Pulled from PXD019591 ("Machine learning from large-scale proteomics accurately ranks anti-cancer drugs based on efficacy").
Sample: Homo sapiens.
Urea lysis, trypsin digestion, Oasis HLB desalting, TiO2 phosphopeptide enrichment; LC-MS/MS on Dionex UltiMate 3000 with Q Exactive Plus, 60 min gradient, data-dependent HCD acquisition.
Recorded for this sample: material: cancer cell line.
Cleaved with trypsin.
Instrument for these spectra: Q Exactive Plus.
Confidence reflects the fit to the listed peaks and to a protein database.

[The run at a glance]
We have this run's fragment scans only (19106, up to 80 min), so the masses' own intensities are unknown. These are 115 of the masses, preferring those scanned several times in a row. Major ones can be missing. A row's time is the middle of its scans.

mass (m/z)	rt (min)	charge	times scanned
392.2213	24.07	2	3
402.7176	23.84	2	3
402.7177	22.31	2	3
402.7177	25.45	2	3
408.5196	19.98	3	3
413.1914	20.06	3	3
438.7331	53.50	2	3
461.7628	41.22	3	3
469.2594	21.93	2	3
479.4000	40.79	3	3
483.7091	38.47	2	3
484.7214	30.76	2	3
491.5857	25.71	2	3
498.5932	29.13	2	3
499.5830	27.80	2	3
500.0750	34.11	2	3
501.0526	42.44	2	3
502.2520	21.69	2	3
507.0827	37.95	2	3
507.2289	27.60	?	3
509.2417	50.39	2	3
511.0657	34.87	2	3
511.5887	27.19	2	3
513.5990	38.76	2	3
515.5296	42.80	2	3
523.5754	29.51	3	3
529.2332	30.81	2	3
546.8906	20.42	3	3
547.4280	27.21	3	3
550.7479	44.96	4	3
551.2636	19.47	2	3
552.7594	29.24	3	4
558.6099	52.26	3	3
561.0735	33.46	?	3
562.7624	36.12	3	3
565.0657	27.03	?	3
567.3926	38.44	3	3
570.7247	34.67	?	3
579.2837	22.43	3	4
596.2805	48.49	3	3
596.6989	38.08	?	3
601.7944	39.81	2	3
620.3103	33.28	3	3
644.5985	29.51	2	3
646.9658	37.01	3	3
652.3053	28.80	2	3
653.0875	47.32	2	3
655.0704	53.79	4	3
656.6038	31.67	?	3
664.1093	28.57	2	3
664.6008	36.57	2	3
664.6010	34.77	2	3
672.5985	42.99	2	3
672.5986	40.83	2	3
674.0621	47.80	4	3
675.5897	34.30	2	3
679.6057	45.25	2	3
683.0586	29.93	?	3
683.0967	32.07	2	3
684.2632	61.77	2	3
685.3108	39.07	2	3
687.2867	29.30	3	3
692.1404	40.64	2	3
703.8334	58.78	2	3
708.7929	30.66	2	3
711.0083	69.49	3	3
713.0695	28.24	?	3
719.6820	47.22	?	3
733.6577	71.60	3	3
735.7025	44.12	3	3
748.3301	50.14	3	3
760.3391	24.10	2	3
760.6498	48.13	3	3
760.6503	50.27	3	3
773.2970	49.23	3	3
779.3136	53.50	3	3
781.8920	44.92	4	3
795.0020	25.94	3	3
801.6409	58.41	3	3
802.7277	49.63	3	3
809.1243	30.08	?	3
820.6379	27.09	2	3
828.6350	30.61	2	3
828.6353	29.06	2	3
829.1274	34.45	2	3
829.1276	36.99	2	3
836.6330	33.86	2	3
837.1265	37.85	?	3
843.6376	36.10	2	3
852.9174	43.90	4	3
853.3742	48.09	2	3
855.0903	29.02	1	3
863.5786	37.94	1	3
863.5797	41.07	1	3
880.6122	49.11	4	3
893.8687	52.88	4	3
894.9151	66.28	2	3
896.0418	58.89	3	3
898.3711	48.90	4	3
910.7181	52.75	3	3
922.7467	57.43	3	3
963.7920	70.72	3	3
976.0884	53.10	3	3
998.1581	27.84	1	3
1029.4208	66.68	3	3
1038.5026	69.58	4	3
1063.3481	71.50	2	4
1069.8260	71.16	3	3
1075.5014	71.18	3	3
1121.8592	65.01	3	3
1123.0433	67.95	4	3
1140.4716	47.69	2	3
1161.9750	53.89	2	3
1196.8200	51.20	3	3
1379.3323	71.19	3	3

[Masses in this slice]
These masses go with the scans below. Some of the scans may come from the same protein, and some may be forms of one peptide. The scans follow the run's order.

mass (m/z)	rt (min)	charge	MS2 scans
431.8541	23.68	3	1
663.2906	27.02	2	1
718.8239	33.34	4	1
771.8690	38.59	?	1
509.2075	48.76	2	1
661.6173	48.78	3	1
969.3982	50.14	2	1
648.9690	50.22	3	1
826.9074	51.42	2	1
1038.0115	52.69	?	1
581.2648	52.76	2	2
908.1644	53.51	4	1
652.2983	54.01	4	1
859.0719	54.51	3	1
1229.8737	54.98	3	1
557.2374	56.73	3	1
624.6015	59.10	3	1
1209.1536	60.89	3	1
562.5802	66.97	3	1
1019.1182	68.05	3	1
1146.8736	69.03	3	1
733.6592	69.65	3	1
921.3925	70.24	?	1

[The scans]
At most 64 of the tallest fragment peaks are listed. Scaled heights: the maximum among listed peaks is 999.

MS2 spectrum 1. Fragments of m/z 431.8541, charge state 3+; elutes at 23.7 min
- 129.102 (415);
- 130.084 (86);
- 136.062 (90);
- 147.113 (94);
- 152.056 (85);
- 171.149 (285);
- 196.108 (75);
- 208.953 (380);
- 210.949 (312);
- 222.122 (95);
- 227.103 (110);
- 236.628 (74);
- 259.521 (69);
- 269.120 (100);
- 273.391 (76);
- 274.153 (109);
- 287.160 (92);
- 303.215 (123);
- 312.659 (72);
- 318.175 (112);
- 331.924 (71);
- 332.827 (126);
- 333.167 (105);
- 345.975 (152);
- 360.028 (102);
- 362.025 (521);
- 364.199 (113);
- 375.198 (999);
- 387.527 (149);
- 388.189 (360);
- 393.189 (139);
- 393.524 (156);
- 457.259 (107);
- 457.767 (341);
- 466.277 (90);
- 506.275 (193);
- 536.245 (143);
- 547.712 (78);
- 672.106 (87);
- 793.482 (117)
Assigned peaks:
147.113	y1 +K
318.175	y4 +GGG
375.198	y5 +G
236.628	y6²⁺ +P
129.102	y1-H2O
130.084	y1-NH3
536.245	b5-H2O
Possible peptides:
1. SDHTLTS[+79.9663]PGGGGK: 40%
2. SDHTLT[+79.9663]SPGGGGK: 30%
3. SDHT[+79.9663]LTSPGGGGK: 15%
Protein: Nuclear receptor corepressor 2 (NCOR2, Q9Y618)

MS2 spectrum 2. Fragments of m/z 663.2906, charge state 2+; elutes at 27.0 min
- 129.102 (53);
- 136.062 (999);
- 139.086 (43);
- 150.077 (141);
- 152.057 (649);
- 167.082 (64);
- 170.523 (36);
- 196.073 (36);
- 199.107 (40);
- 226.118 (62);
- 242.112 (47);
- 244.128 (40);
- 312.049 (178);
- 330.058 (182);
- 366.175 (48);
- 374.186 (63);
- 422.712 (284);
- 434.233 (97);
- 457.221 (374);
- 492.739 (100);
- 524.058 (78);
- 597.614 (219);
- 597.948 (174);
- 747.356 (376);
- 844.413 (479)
Assigned peaks:
434.233	y4
747.356	y7 +PTD
374.186	y7²⁺
844.413	y8 +P
422.712	y8²⁺
244.128	b3 +AAT
457.221	y9-H3PO4²⁺
492.739	y10-H3PO4²⁺
226.118	b3-H2O
Possible peptides:
1. AATAS[+79.9663]PPTDGTTR: 90%
Protein: Microtubule-associated protein 1A (MAP1A, P78559)

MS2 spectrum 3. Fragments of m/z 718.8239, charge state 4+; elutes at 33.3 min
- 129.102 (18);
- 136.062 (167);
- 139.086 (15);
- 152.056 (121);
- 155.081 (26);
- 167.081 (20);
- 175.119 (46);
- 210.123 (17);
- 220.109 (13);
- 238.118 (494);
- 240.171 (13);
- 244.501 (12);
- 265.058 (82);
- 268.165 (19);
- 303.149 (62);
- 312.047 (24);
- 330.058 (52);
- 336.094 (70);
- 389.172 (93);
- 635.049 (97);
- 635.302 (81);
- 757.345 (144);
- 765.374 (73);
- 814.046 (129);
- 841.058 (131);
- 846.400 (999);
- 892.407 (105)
Assigned peaks:
175.119	y1 +R
303.149	y4²⁺ +C[+57.0215]NR
389.172	y6²⁺ +GD
892.407	y16²⁺
757.345	y21³⁺
814.046	y23³⁺ +GL
846.400	y24³⁺ +P
635.049	y24⁴⁺
265.058	b2 +S[+79.9663]P
336.094	b3 +A
167.081	b2-H3PO4
238.118	b3-H3PO4
155.081	int(PG)
268.165	int(PGL)
635.302	y24⁴⁺ 13C
Possible peptides:
1. S[+79.9663]PAPGLASGDRPPSVSSVHSEGDC[+57.0215]NRR: 90%
Protein: Nuclear receptor corepressor 2 (NCOR2, Q9Y618)

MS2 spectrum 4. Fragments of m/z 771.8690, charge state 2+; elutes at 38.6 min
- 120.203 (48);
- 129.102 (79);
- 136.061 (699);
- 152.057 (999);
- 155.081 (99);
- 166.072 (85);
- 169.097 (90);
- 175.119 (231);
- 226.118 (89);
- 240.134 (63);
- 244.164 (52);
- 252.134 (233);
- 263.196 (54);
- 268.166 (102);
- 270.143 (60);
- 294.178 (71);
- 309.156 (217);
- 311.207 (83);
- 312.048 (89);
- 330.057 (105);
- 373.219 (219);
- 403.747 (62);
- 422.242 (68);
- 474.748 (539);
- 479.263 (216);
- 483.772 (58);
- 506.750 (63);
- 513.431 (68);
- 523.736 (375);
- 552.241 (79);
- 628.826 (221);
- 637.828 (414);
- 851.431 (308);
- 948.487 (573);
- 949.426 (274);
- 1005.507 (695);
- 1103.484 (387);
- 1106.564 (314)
Assigned peaks:
175.119	y1 +R
373.219	y3 +PT
523.736	y10²⁺
1103.484	y11 +G
552.241	y11²⁺
268.166	b3 +LGP
851.431	y9-H3PO4
948.487	y10-H3PO4
474.748	y10-H3PO4²⁺
1005.507	y11-H3PO4
1106.564	y12-H3PO4
637.828	y14-H3PO4²⁺
422.242	b5-H2O
479.263	b6-H2O
155.081	int(GP)
169.097	int(PA)
226.118	int(GPA)
252.134	int(GPP)
270.143	int(PAT)
309.156	int(GPPG)
Possible peptides:
1. LGPATGPPGPSAS[+79.9663]PTR: 80%
2. LGPATGPPGPS[+79.9663]ASPTR: 20%
Protein: Palmitoyltransferase ZDHHC8 (ZDHHC8, Q9ULC8)

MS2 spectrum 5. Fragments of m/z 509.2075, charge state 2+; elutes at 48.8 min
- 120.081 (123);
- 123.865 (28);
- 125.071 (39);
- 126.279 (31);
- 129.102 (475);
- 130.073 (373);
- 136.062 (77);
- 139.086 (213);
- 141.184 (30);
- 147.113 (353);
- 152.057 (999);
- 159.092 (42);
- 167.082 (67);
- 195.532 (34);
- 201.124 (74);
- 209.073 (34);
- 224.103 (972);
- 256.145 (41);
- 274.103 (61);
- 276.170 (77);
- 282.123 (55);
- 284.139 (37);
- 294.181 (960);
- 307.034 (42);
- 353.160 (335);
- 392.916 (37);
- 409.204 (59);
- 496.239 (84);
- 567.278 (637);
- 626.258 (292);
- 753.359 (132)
Assigned peaks:
147.113	y1 +K
294.181	y2 +F
409.204	y3 +D
496.239	y4 +S
567.278	y5 +A
284.139	y5²⁺
753.359	y6 +W
129.102	y1-H2O
276.170	y2-H2O
167.082	b2-H3PO4
353.160	b3-H3PO4
626.258	b6-H3PO4
274.103	int(ASD)
120.081	imm(F)
159.092	imm(W)
Possible peptides:
1. S[+79.9663]PWASDFK: 99%
Protein: Microtubule-associated protein 1A (MAP1A, P78559)

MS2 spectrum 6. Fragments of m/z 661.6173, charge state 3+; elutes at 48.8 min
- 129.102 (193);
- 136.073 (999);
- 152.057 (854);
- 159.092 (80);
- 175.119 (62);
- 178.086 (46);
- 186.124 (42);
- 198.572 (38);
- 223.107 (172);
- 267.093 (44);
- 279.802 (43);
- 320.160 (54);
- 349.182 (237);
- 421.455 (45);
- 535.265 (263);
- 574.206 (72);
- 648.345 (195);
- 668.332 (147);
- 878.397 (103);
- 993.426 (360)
Assigned peaks:
175.119	y1 +R
349.182	y3 +SS
535.265	y4 +W
648.345	y5 +L
878.397	y7 +DD
993.426	y8 +D
668.332	y11²⁺ +TLK
159.092	imm(W)
Possible peptides:
1. YS[+79.9663]STETLKDDDLWSSR: 35%
2. YSS[+79.9663]TETLKDDDLWSSR: 30%
3. YSST[+79.9663]ETLKDDDLWSSR: 15%
Protein: Rho guanine nucleotide exchange factor 17 (ARHGEF17, Q96PE2)

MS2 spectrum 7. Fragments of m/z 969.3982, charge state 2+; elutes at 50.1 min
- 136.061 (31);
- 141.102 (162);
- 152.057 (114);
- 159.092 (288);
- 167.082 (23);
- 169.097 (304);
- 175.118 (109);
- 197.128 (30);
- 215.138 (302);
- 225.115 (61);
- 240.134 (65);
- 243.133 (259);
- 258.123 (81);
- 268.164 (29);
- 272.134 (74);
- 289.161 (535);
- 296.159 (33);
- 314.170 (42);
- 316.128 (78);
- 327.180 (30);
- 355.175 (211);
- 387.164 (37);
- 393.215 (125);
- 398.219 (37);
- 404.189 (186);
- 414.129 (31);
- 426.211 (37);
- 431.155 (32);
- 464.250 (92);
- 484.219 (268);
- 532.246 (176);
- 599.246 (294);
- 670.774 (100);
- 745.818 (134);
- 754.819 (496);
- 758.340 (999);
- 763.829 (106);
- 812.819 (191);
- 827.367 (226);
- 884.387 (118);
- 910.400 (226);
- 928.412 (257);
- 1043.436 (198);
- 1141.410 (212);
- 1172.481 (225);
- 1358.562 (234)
Assigned peaks:
175.118	y1 +R
289.161	y2 +N
404.189	y3 +D
532.246	y4 +Q
758.340	y6 +PE
1141.410	y9 +DTS[+79.9663]
812.819	y13²⁺
243.133	b2 +EL
314.170	b3 +A
272.134	y2-NH3
387.164	y3-NH3
827.367	y7-H3PO4
928.412	y8-H3PO4
1043.436	y9-H3PO4
1172.481	y10-H3PO4
1358.562	y11-H3PO4
763.829	y13-H3PO4²⁺
296.159	b3-H2O
393.215	b4-H2O
464.250	b5-H2O
215.138	a2
141.102	int(AP-CO)
169.097	int(AP)
240.134	int(APA)
258.123	int(AW)
316.128	int(WE)
355.175	int(PAW)
426.211	int(APAW)
431.155	int(WED)
484.219	int(PAWE)
599.246	int(PAWED)
159.092	imm(W)
Possible peptides:
1. ELAPAWEDTS[+79.9663]PEQDNR: 98%
Protein: Microtubule-associated protein 1A (MAP1A, P78559)

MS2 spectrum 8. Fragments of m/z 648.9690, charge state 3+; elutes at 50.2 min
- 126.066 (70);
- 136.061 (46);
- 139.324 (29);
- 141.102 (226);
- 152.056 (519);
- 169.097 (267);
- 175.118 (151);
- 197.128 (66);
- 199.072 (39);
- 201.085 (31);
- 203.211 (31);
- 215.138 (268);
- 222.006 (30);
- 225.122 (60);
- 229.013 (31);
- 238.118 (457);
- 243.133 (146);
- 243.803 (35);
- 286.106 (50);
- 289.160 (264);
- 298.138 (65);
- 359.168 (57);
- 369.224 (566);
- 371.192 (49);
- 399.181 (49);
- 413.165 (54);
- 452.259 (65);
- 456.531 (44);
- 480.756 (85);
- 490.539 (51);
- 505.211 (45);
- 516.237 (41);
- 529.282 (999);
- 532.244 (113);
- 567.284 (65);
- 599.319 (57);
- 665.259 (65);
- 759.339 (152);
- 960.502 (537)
Assigned peaks: nothing assigned
Possible peptides: none found

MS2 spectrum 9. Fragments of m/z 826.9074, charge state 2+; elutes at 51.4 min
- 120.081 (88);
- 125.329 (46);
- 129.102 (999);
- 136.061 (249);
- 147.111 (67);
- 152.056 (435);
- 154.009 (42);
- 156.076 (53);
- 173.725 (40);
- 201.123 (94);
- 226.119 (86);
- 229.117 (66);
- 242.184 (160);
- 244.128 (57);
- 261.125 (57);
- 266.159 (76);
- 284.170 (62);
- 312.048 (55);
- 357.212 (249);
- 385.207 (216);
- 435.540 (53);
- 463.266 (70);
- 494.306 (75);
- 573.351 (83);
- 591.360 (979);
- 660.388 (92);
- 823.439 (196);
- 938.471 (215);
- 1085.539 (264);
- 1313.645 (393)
Assigned peaks:
147.111	y1 +K
284.170	y2 +H
494.306	y4 +PL
591.360	y5 +P
242.184	b2 +LK
357.212	b3 +D
129.102	y1-H2O
266.159	y2-H2O
660.388	y6-H3PO4
823.439	y7-H3PO4
938.471	y8-H3PO4
1085.539	y9-H3PO4
1313.645	y11-H3PO4
201.123	int(DL-CO)
229.117	int(DL)
244.128	int(KD)
120.081	imm(F)
Possible peptides:
1. LKDLFDYS[+79.9663]PPLHK: 99%
Protein: Bcl-2-associated transcription factor 1 (BCLAF1, Q9NYF8)

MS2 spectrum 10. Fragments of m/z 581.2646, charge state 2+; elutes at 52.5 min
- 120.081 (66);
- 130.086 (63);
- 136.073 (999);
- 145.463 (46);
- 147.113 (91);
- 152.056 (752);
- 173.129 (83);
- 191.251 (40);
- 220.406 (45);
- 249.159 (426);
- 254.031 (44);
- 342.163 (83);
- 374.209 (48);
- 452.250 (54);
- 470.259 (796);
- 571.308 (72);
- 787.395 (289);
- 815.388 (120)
Assigned peaks:
147.113	y1 +K
470.259	y4 +PPE
571.308	y5 +T
130.086	y1-NH3
452.250	y4-H2O
787.395	y7-H3PO4
249.159	a2
120.081	imm(F)
136.073	imm(Y)
Possible peptides:
1. YLS[+79.9663]FTPPEK: 95%
Protein: Serine/threonine-protein kinase PAK 2 (PAK2, Q13177)

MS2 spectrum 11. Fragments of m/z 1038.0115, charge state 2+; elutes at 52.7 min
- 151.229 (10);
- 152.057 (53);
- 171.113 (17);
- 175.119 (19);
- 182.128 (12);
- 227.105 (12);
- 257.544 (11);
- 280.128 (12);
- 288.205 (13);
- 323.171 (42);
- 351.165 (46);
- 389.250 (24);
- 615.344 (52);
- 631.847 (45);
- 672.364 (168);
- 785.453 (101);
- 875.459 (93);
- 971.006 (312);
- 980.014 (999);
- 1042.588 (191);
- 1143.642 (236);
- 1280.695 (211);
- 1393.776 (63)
Assigned peaks:
175.119	y1 +R
288.205	y2 +L
389.250	y3 +T
615.344	y5 +PE
672.364	y6 +G
785.453	y7 +L
1042.588	y10 +SGI
1143.642	y11 +T
1280.695	y12 +H
1393.776	y13 +L
631.847	y12-H2O²⁺
875.459	y17-H3PO4²⁺
171.113	int(GI)
Possible peptides:
1. QVS[+79.9663]ASELHTSGILGPETLR: 55%
2. QVSAS[+79.9663]ELHTSGILGPETLR: 45%
Protein: Epiplakin (EPPK1, P58107)

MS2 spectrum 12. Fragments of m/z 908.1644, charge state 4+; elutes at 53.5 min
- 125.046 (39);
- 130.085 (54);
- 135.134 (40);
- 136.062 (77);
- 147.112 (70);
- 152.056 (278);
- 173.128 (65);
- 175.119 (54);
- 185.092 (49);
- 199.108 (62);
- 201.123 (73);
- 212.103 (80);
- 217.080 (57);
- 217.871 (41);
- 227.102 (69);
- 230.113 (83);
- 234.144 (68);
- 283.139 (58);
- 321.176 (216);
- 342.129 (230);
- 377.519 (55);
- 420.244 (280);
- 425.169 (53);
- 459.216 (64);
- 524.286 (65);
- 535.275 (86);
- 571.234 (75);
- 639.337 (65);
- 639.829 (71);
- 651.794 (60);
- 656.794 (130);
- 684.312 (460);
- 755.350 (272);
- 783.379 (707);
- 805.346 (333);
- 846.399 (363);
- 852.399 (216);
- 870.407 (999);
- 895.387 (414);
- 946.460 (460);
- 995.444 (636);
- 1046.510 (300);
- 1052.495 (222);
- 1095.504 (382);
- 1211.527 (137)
Assigned peaks:
147.112	y1 +K
234.144	y2 +S
321.176	y3 +S
420.244	y4 +V
535.275	y5 +D
639.337	y12²⁺
895.387	y16²⁺
995.444	y18²⁺ +SL
1095.504	y20²⁺ +SL
684.312	b5
783.379	b6 +V
870.407	b7 +S
1211.527	b10 +PED
656.794	b11²⁺ +T
130.085	y1-NH3
846.399	y16-H3PO4²⁺
946.460	y18-H3PO4²⁺
1046.510	y20-H3PO4²⁺
852.399	b7-H2O
173.128	int(SL-CO)
185.092	int(SP)
199.108	int(PE-CO)
201.123	int(SL)
212.103	int(TQ-H2O)
217.080	int(DT)
227.102	int(PE)
230.113	int(TQ)
342.129	int(PED)
571.234	int(PEDTQ)
Possible peptides:
1. DRWPEVSPEDTQSLSLSEES[+79.9663]PSKETSLDVSSK: 55%
2. DRWPEVSPEDTQSLSLSEESPSKETS[+79.9663]LDVSSK: 10%
3. DRWPEVSPEDTQSLSLSEESPS[+79.9663]KETSLDVSSK: 10%
4. DRWPEVSPEDTQSLSLSEESPSKET[+79.9663]SLDVSSK: 5%
Protein: Microtubule-associated protein 1A (MAP1A, P78559)

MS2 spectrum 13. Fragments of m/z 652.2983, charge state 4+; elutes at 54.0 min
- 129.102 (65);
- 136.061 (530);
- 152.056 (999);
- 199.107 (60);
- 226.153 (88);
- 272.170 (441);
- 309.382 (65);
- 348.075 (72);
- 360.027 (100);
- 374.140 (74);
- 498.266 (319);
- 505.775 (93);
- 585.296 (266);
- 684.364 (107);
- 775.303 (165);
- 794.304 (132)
Assigned peaks:
272.170	y2 +PR
498.266	y4 +PE
585.296	y5 +S
684.364	y6 +V
226.153	b2 +KP
775.303	b7-H3PO4
Possible peptides:
1. KPS[+79.9663]PSES[+79.9663]PEPWKPFPAVSPEPR: 65%
2. KPS[+79.9663]PS[+79.9663]ESPEPWKPFPAVSPEPR: 15%
3. KPSPS[+79.9663]ES[+79.9663]PEPWKPFPAVSPEPR: 10%
Protein: Chromosome alignment-maintaining phosphoprotein 1 (CHAMP1, Q96JM3)

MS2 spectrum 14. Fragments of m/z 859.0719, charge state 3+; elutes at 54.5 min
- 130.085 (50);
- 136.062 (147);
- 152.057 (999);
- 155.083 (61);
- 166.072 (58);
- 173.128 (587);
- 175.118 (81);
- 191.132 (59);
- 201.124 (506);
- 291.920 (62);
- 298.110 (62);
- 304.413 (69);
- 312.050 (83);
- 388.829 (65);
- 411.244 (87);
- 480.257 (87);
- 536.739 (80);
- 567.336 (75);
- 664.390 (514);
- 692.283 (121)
Assigned peaks:
175.118	y1 +R
411.244	y3 +HV
567.336	y5 +GV
664.390	y6 +P
201.124	b2 +SL
173.128	a2
155.083	int(GP)
Possible peptides:
1. SLLGLDSGELQSGPESSSS[+79.9663]PGVHVR: 30%
2. SLLGLDSGELQSGPES[+79.9663]SSSPGVHVR: 5%
3. SLLGLDSGELQSGPESS[+79.9663]SSPGVHVR: 5%
4. SLLGLDSGELQSGPESSS[+79.9663]SPGVHVR: 5%
Protein: Tuberin (TSC2, P49815), if the peptide is right

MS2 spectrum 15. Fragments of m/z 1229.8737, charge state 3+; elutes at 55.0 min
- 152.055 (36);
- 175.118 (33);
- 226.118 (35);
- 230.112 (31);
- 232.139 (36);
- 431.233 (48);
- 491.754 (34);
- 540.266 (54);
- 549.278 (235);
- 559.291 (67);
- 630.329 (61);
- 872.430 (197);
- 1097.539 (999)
Assigned peaks:
175.118	y1 +R
232.139	y2 +G
431.233	y5 +AGA
559.291	y7 +GA
630.329	y8 +A
872.430	y12
1097.539	y15 +PGA
549.278	y15²⁺
226.118	int(PGA)
Possible peptides:
1. ES[+79.9663]PRPLQLPGAEGPAIS[+79.9663]DGEEGGGEPGAGGGAAGAAGAGR: 60%
Protein: La-related protein 1 (LARP1, Q6PKG0), if the peptide is right

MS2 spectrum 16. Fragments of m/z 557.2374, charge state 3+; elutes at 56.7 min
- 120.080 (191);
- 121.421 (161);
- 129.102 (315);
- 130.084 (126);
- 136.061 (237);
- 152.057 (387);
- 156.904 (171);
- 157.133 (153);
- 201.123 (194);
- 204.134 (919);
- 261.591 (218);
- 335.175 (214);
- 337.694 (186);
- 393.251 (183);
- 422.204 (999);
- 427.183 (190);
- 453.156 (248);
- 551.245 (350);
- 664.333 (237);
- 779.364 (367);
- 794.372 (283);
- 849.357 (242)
Assigned peaks:
204.134	y2 +GK
335.175	y3 +M
422.204	y4 +S
551.245	y5 +E
664.333	y6 +L
779.364	y7 +D
129.102	y1-H2O
130.084	y1-NH3
Possible peptides:
1. NS[+79.9663]DMHLLDLESMGK: 90%
Protein: Rab GTPase-activating protein 1 (RABGAP1, Q9Y3P9)

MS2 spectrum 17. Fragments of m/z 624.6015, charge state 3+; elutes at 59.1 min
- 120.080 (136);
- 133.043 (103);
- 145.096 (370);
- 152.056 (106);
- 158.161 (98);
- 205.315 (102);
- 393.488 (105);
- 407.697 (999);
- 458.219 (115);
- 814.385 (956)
Assigned peaks:
814.385	y6
407.697	y6²⁺
458.219	y7²⁺ +T
145.096	a2
120.080	imm(F)
133.043	imm(C(cam))
Possible peptides:
1. TAC[+57.0215]TNFMMTPY[+79.9663]VVTR: 60%
Protein: Mitogen-activated protein kinase 9 (MAPK9, P45984), if the peptide is right

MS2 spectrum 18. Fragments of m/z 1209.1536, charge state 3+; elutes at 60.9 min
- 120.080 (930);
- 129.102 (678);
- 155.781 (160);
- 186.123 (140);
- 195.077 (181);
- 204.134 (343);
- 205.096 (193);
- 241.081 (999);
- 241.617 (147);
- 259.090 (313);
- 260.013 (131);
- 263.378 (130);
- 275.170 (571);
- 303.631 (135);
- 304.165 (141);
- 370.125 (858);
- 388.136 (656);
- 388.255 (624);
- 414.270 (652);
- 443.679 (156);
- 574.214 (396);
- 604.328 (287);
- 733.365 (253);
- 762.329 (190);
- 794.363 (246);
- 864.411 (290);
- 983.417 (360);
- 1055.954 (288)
Assigned peaks:
204.134	y2 +GK
275.170	y3 +A
388.255	y4 +L
604.328	y6 +SE
733.365	y7 +E
864.411	y8 +M
1055.954	y19²⁺
259.090	b2 +EE
388.136	b3 +E
129.102	y1-H2O
186.123	y2-H2O
241.081	b2-H2O
370.125	b3-H2O
574.214	b5-H2O
205.096	int(FG)
304.165	int(FGV)
120.080	imm(F)
Possible peptides:
1. EEEFGVDDSYSEQGAQDS[+79.9663]PTHLEMMESELAGK: 55%
2. EEEFGVDDSYSEQGAQDSPT[+79.9663]HLEMMESELAGK: 15%
3. EEEFGVDDSY[+79.9663]SEQGAQDSPTHLEMMESELAGK: 10%
4. EEEFGVDDS[+79.9663]YSEQGAQDSPTHLEMMESELAGK: 5%
Protein: A-kinase anchor protein 9 (AKAP9, Q99996)

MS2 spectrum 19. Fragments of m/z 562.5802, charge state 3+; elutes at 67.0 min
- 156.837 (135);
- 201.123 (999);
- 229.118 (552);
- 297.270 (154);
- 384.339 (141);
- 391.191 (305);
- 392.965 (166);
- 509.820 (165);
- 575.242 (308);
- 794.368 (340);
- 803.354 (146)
Assigned peaks:
391.191	y3 +SER
229.118	b2 +DL
575.242	y5-H3PO4
803.354	y7-H3PO4
201.123	a2
Possible peptides:
1. DLLSDLQDIS[+79.9663]DSER: 85%
2. DLLSDLQDISDS[+79.9663]ER: 5%
Protein: Cyclin-dependent kinase 11A (CDK11A, Q9UQ88) (or a close relative)

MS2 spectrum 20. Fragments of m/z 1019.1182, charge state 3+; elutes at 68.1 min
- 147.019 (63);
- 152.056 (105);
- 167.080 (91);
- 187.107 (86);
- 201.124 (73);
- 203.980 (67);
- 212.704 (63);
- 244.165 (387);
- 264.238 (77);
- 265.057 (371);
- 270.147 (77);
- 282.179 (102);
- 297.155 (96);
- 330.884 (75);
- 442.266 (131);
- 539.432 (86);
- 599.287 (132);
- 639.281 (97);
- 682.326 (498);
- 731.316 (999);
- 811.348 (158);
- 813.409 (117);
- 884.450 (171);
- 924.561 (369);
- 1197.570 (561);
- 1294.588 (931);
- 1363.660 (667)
Assigned peaks:
244.165	y2 +PK
442.266	y4 +PT
813.409	y7 +NQE
884.450	y8 +A
1197.570	y11 +PDT
599.287	y11²⁺
731.316	y13²⁺ +PS[+79.9663]
201.124	b2 +SL
1363.660	y13-H3PO4
682.326	y13-H3PO4²⁺
270.147	b3-H3PO4
811.348	b8-H3PO4
187.107	int(SV)
265.057	int(S[+79.9663]P)
Possible peptides:
1. SLS[+79.9663]PEDAESLSVLSVPS[+79.9663]PDTANQEPTPK: 60%
2. S[+79.9663]LSPEDAESLSVLSVPS[+79.9663]PDTANQEPTPK: 10%
3. SLSPEDAESLS[+79.9663]VLSVPS[+79.9663]PDTANQEPTPK: 10%
4. SLSPEDAES[+79.9663]LSVLSVPS[+79.9663]PDTANQEPTPK: 5%
Protein: Microtubule-associated protein 1A (MAP1A, P78559)

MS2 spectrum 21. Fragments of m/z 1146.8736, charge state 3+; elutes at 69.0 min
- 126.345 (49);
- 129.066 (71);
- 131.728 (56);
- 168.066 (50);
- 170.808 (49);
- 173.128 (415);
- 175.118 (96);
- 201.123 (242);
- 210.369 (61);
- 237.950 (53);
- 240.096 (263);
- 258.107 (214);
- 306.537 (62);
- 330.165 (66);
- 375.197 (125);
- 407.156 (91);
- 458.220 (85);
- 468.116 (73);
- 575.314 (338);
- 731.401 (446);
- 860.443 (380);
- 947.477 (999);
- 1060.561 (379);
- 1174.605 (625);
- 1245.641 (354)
Assigned peaks:
175.118	y1 +R
375.197	y3 +AE
575.314	y5 +SL
731.401	y7 +GV
860.443	y8 +E
947.477	y9 +S
1060.561	y10 +L
1174.605	y11 +N
1245.641	y12 +A
201.123	b2 +SL
330.165	b3 +E
458.220	b4 +Q
173.128	a2
129.066	int(GA)
240.096	int(EQ-H2O)
258.107	int(EQ)
407.156	int(QYD)
Possible peptides:
1. SLEQYDQVLDGAHGAS[+79.9663]LTDLANLSEGVSLAER: 50%
2. SLEQYDQVLDGAHGASLT[+79.9663]DLANLSEGVSLAER: 35%
3. SLEQY[+79.9663]DQVLDGAHGASLTDLANLSEGVSLAER: 5%
Protein: Epidermal growth factor receptor substrate 15-like 1 (EPS15L1, Q9UBC2)

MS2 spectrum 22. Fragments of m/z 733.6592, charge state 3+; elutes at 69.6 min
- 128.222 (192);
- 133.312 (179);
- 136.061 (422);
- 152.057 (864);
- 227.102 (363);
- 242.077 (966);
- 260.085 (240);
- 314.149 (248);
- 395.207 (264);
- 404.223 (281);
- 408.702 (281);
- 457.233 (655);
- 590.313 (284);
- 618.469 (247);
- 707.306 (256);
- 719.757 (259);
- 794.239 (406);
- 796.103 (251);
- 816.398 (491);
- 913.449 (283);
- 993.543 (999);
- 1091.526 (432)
Assigned peaks:
590.313	y5
816.398	y7 +PE
408.702	y7²⁺
913.449	y8 +P
457.233	y8²⁺
314.149	b3-H3PO4
Possible peptides:
1. S[+79.9663]PFEIIS[+79.9663]PPASPPEMVGQR: 40%
2. S[+79.9663]PFEIISPPAS[+79.9663]PPEMVGQR: 15%
3. SPFEIIS[+79.9663]PPAS[+79.9663]PPEMVGQR: 5%
Protein: Microtubule-associated protein 1A (MAP1A, P78559), if the peptide is right

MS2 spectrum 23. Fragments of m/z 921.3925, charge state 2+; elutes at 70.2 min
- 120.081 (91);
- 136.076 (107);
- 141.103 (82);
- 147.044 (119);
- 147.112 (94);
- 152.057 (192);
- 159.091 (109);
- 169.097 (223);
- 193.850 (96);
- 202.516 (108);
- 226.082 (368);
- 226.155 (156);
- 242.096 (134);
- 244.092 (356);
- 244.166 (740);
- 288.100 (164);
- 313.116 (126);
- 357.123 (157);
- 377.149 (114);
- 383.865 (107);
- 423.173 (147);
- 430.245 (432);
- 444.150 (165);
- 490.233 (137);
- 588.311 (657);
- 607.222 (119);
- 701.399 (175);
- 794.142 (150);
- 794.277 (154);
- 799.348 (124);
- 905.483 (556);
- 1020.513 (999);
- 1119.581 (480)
Assigned peaks:
147.112	y1 +K
244.166	y2 +P
430.245	y3 +W
588.311	y5 +GT
701.399	y6 +I
905.483	y8 +GF
1020.513	y9 +D
1119.581	y10 +V
226.155	y2-H2O
244.092	b3-H3PO4
120.081	imm(F)
136.076	imm(Y)
159.091	imm(W)
Possible peptides:
1. SSS[+79.9663]MSYVDGFIGTWPK: 35%
2. SSSMS[+79.9663]YVDGFIGTWPK: 25%
3. SS[+79.9663]SMSYVDGFIGTWPK: 20%
4. S[+79.9663]SSMSYVDGFIGTWPK: 20%
Protein: Calmodulin-regulated spectrin-associated protein 2 (CAMSAP2, Q08AD1)

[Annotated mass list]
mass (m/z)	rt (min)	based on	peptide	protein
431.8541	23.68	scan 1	SDHTLTS[+79.9663]PGGGGK (site uncertain)	NCOR2
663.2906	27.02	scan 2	AATAS[+79.9663]PPTDGTTR	MAP1A
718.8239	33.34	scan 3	S[+79.9663]PAPGLASGDRPPSVSSVHSEGDC[+57.0215]NRR	NCOR2
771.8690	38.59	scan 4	LGPATGPPGPSAS[+79.9663]PTR (site uncertain)	ZDHHC8
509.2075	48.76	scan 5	S[+79.9663]PWASDFK	MAP1A
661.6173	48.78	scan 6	YS[+79.9663]STETLKDDDLWSSR (site uncertain)	ARHGEF17
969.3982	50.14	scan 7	ELAPAWEDTS[+79.9663]PEQDNR	MAP1A
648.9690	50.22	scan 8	unknown	-
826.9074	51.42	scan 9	LKDLFDYS[+79.9663]PPLHK	BCLAF1
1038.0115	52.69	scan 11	QVS[+79.9663]ASELHTSGILGPETLR (site uncertain)	EPPK1
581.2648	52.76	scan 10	YLS[+79.9663]FTPPEK	PAK2
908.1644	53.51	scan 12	DRWPEVSPEDTQSLSLSEES[+79.9663]PSKETSLDVSSK (site uncertain)	MAP1A
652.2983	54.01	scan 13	KPS[+79.9663]PSES[+79.9663]PEPWKPFPAVSPEPR (site uncertain)	CHAMP1
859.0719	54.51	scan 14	SLLGLDSGELQSGPESSSS[+79.9663]PGVHVR (only a guess)	TSC2, if the peptide is right
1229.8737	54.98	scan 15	ES[+79.9663]PRPLQLPGAEGPAIS[+79.9663]DGEEGGGEPGAGGGAAGAAGAGR (uncertain)	LARP1, if the peptide is right
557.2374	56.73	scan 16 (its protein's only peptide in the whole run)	NS[+79.9663]DMHLLDLESMGK	RABGAP1 (rests on one peptide)
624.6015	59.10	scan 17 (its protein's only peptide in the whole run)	TAC[+57.0215]TNFMMTPY[+79.9663]VVTR (uncertain)	MAPK9, if the peptide is right (rests on one peptide)
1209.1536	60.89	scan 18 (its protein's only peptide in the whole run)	EEEFGVDDSYSEQGAQDS[+79.9663]PTHLEMMESELAGK (site uncertain)	AKAP9 (rests on one peptide)
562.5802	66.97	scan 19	DLLSDLQDIS[+79.9663]DSER (site uncertain)	CDK11A (or a close relative)
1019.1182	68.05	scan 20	SLS[+79.9663]PEDAESLSVLSVPS[+79.9663]PDTANQEPTPK (site uncertain)	MAP1A
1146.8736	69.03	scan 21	SLEQYDQVLDGAHGAS[+79.9663]LTDLANLSEGVSLAER (site uncertain)	EPS15L1
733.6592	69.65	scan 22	S[+79.9663]PFEIIS[+79.9663]PPASPPEMVGQR (only a guess)	MAP1A, if the peptide is right
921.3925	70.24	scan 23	SSS[+79.9663]MSYVDGFIGTWPK (site uncertain)	CAMSAP2

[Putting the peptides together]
- Scans 1 and 3: 2 peptides of Nuclear receptor corepressor 2 (NCOR2, Q9Y618). These scans cover residues 2387-2399 and 2413-2439 of its 2514 residues.
- Scans 2, 5, 7, 12 and 20: 5 peptides of Microtubule-associated protein 1A (MAP1A, P78559). These scans cover residues 1144-1171, 1184-1215, 1260-1272, 1666-1681 and 1749-1756 of its 2803 residues. Scan 22 may belong here too.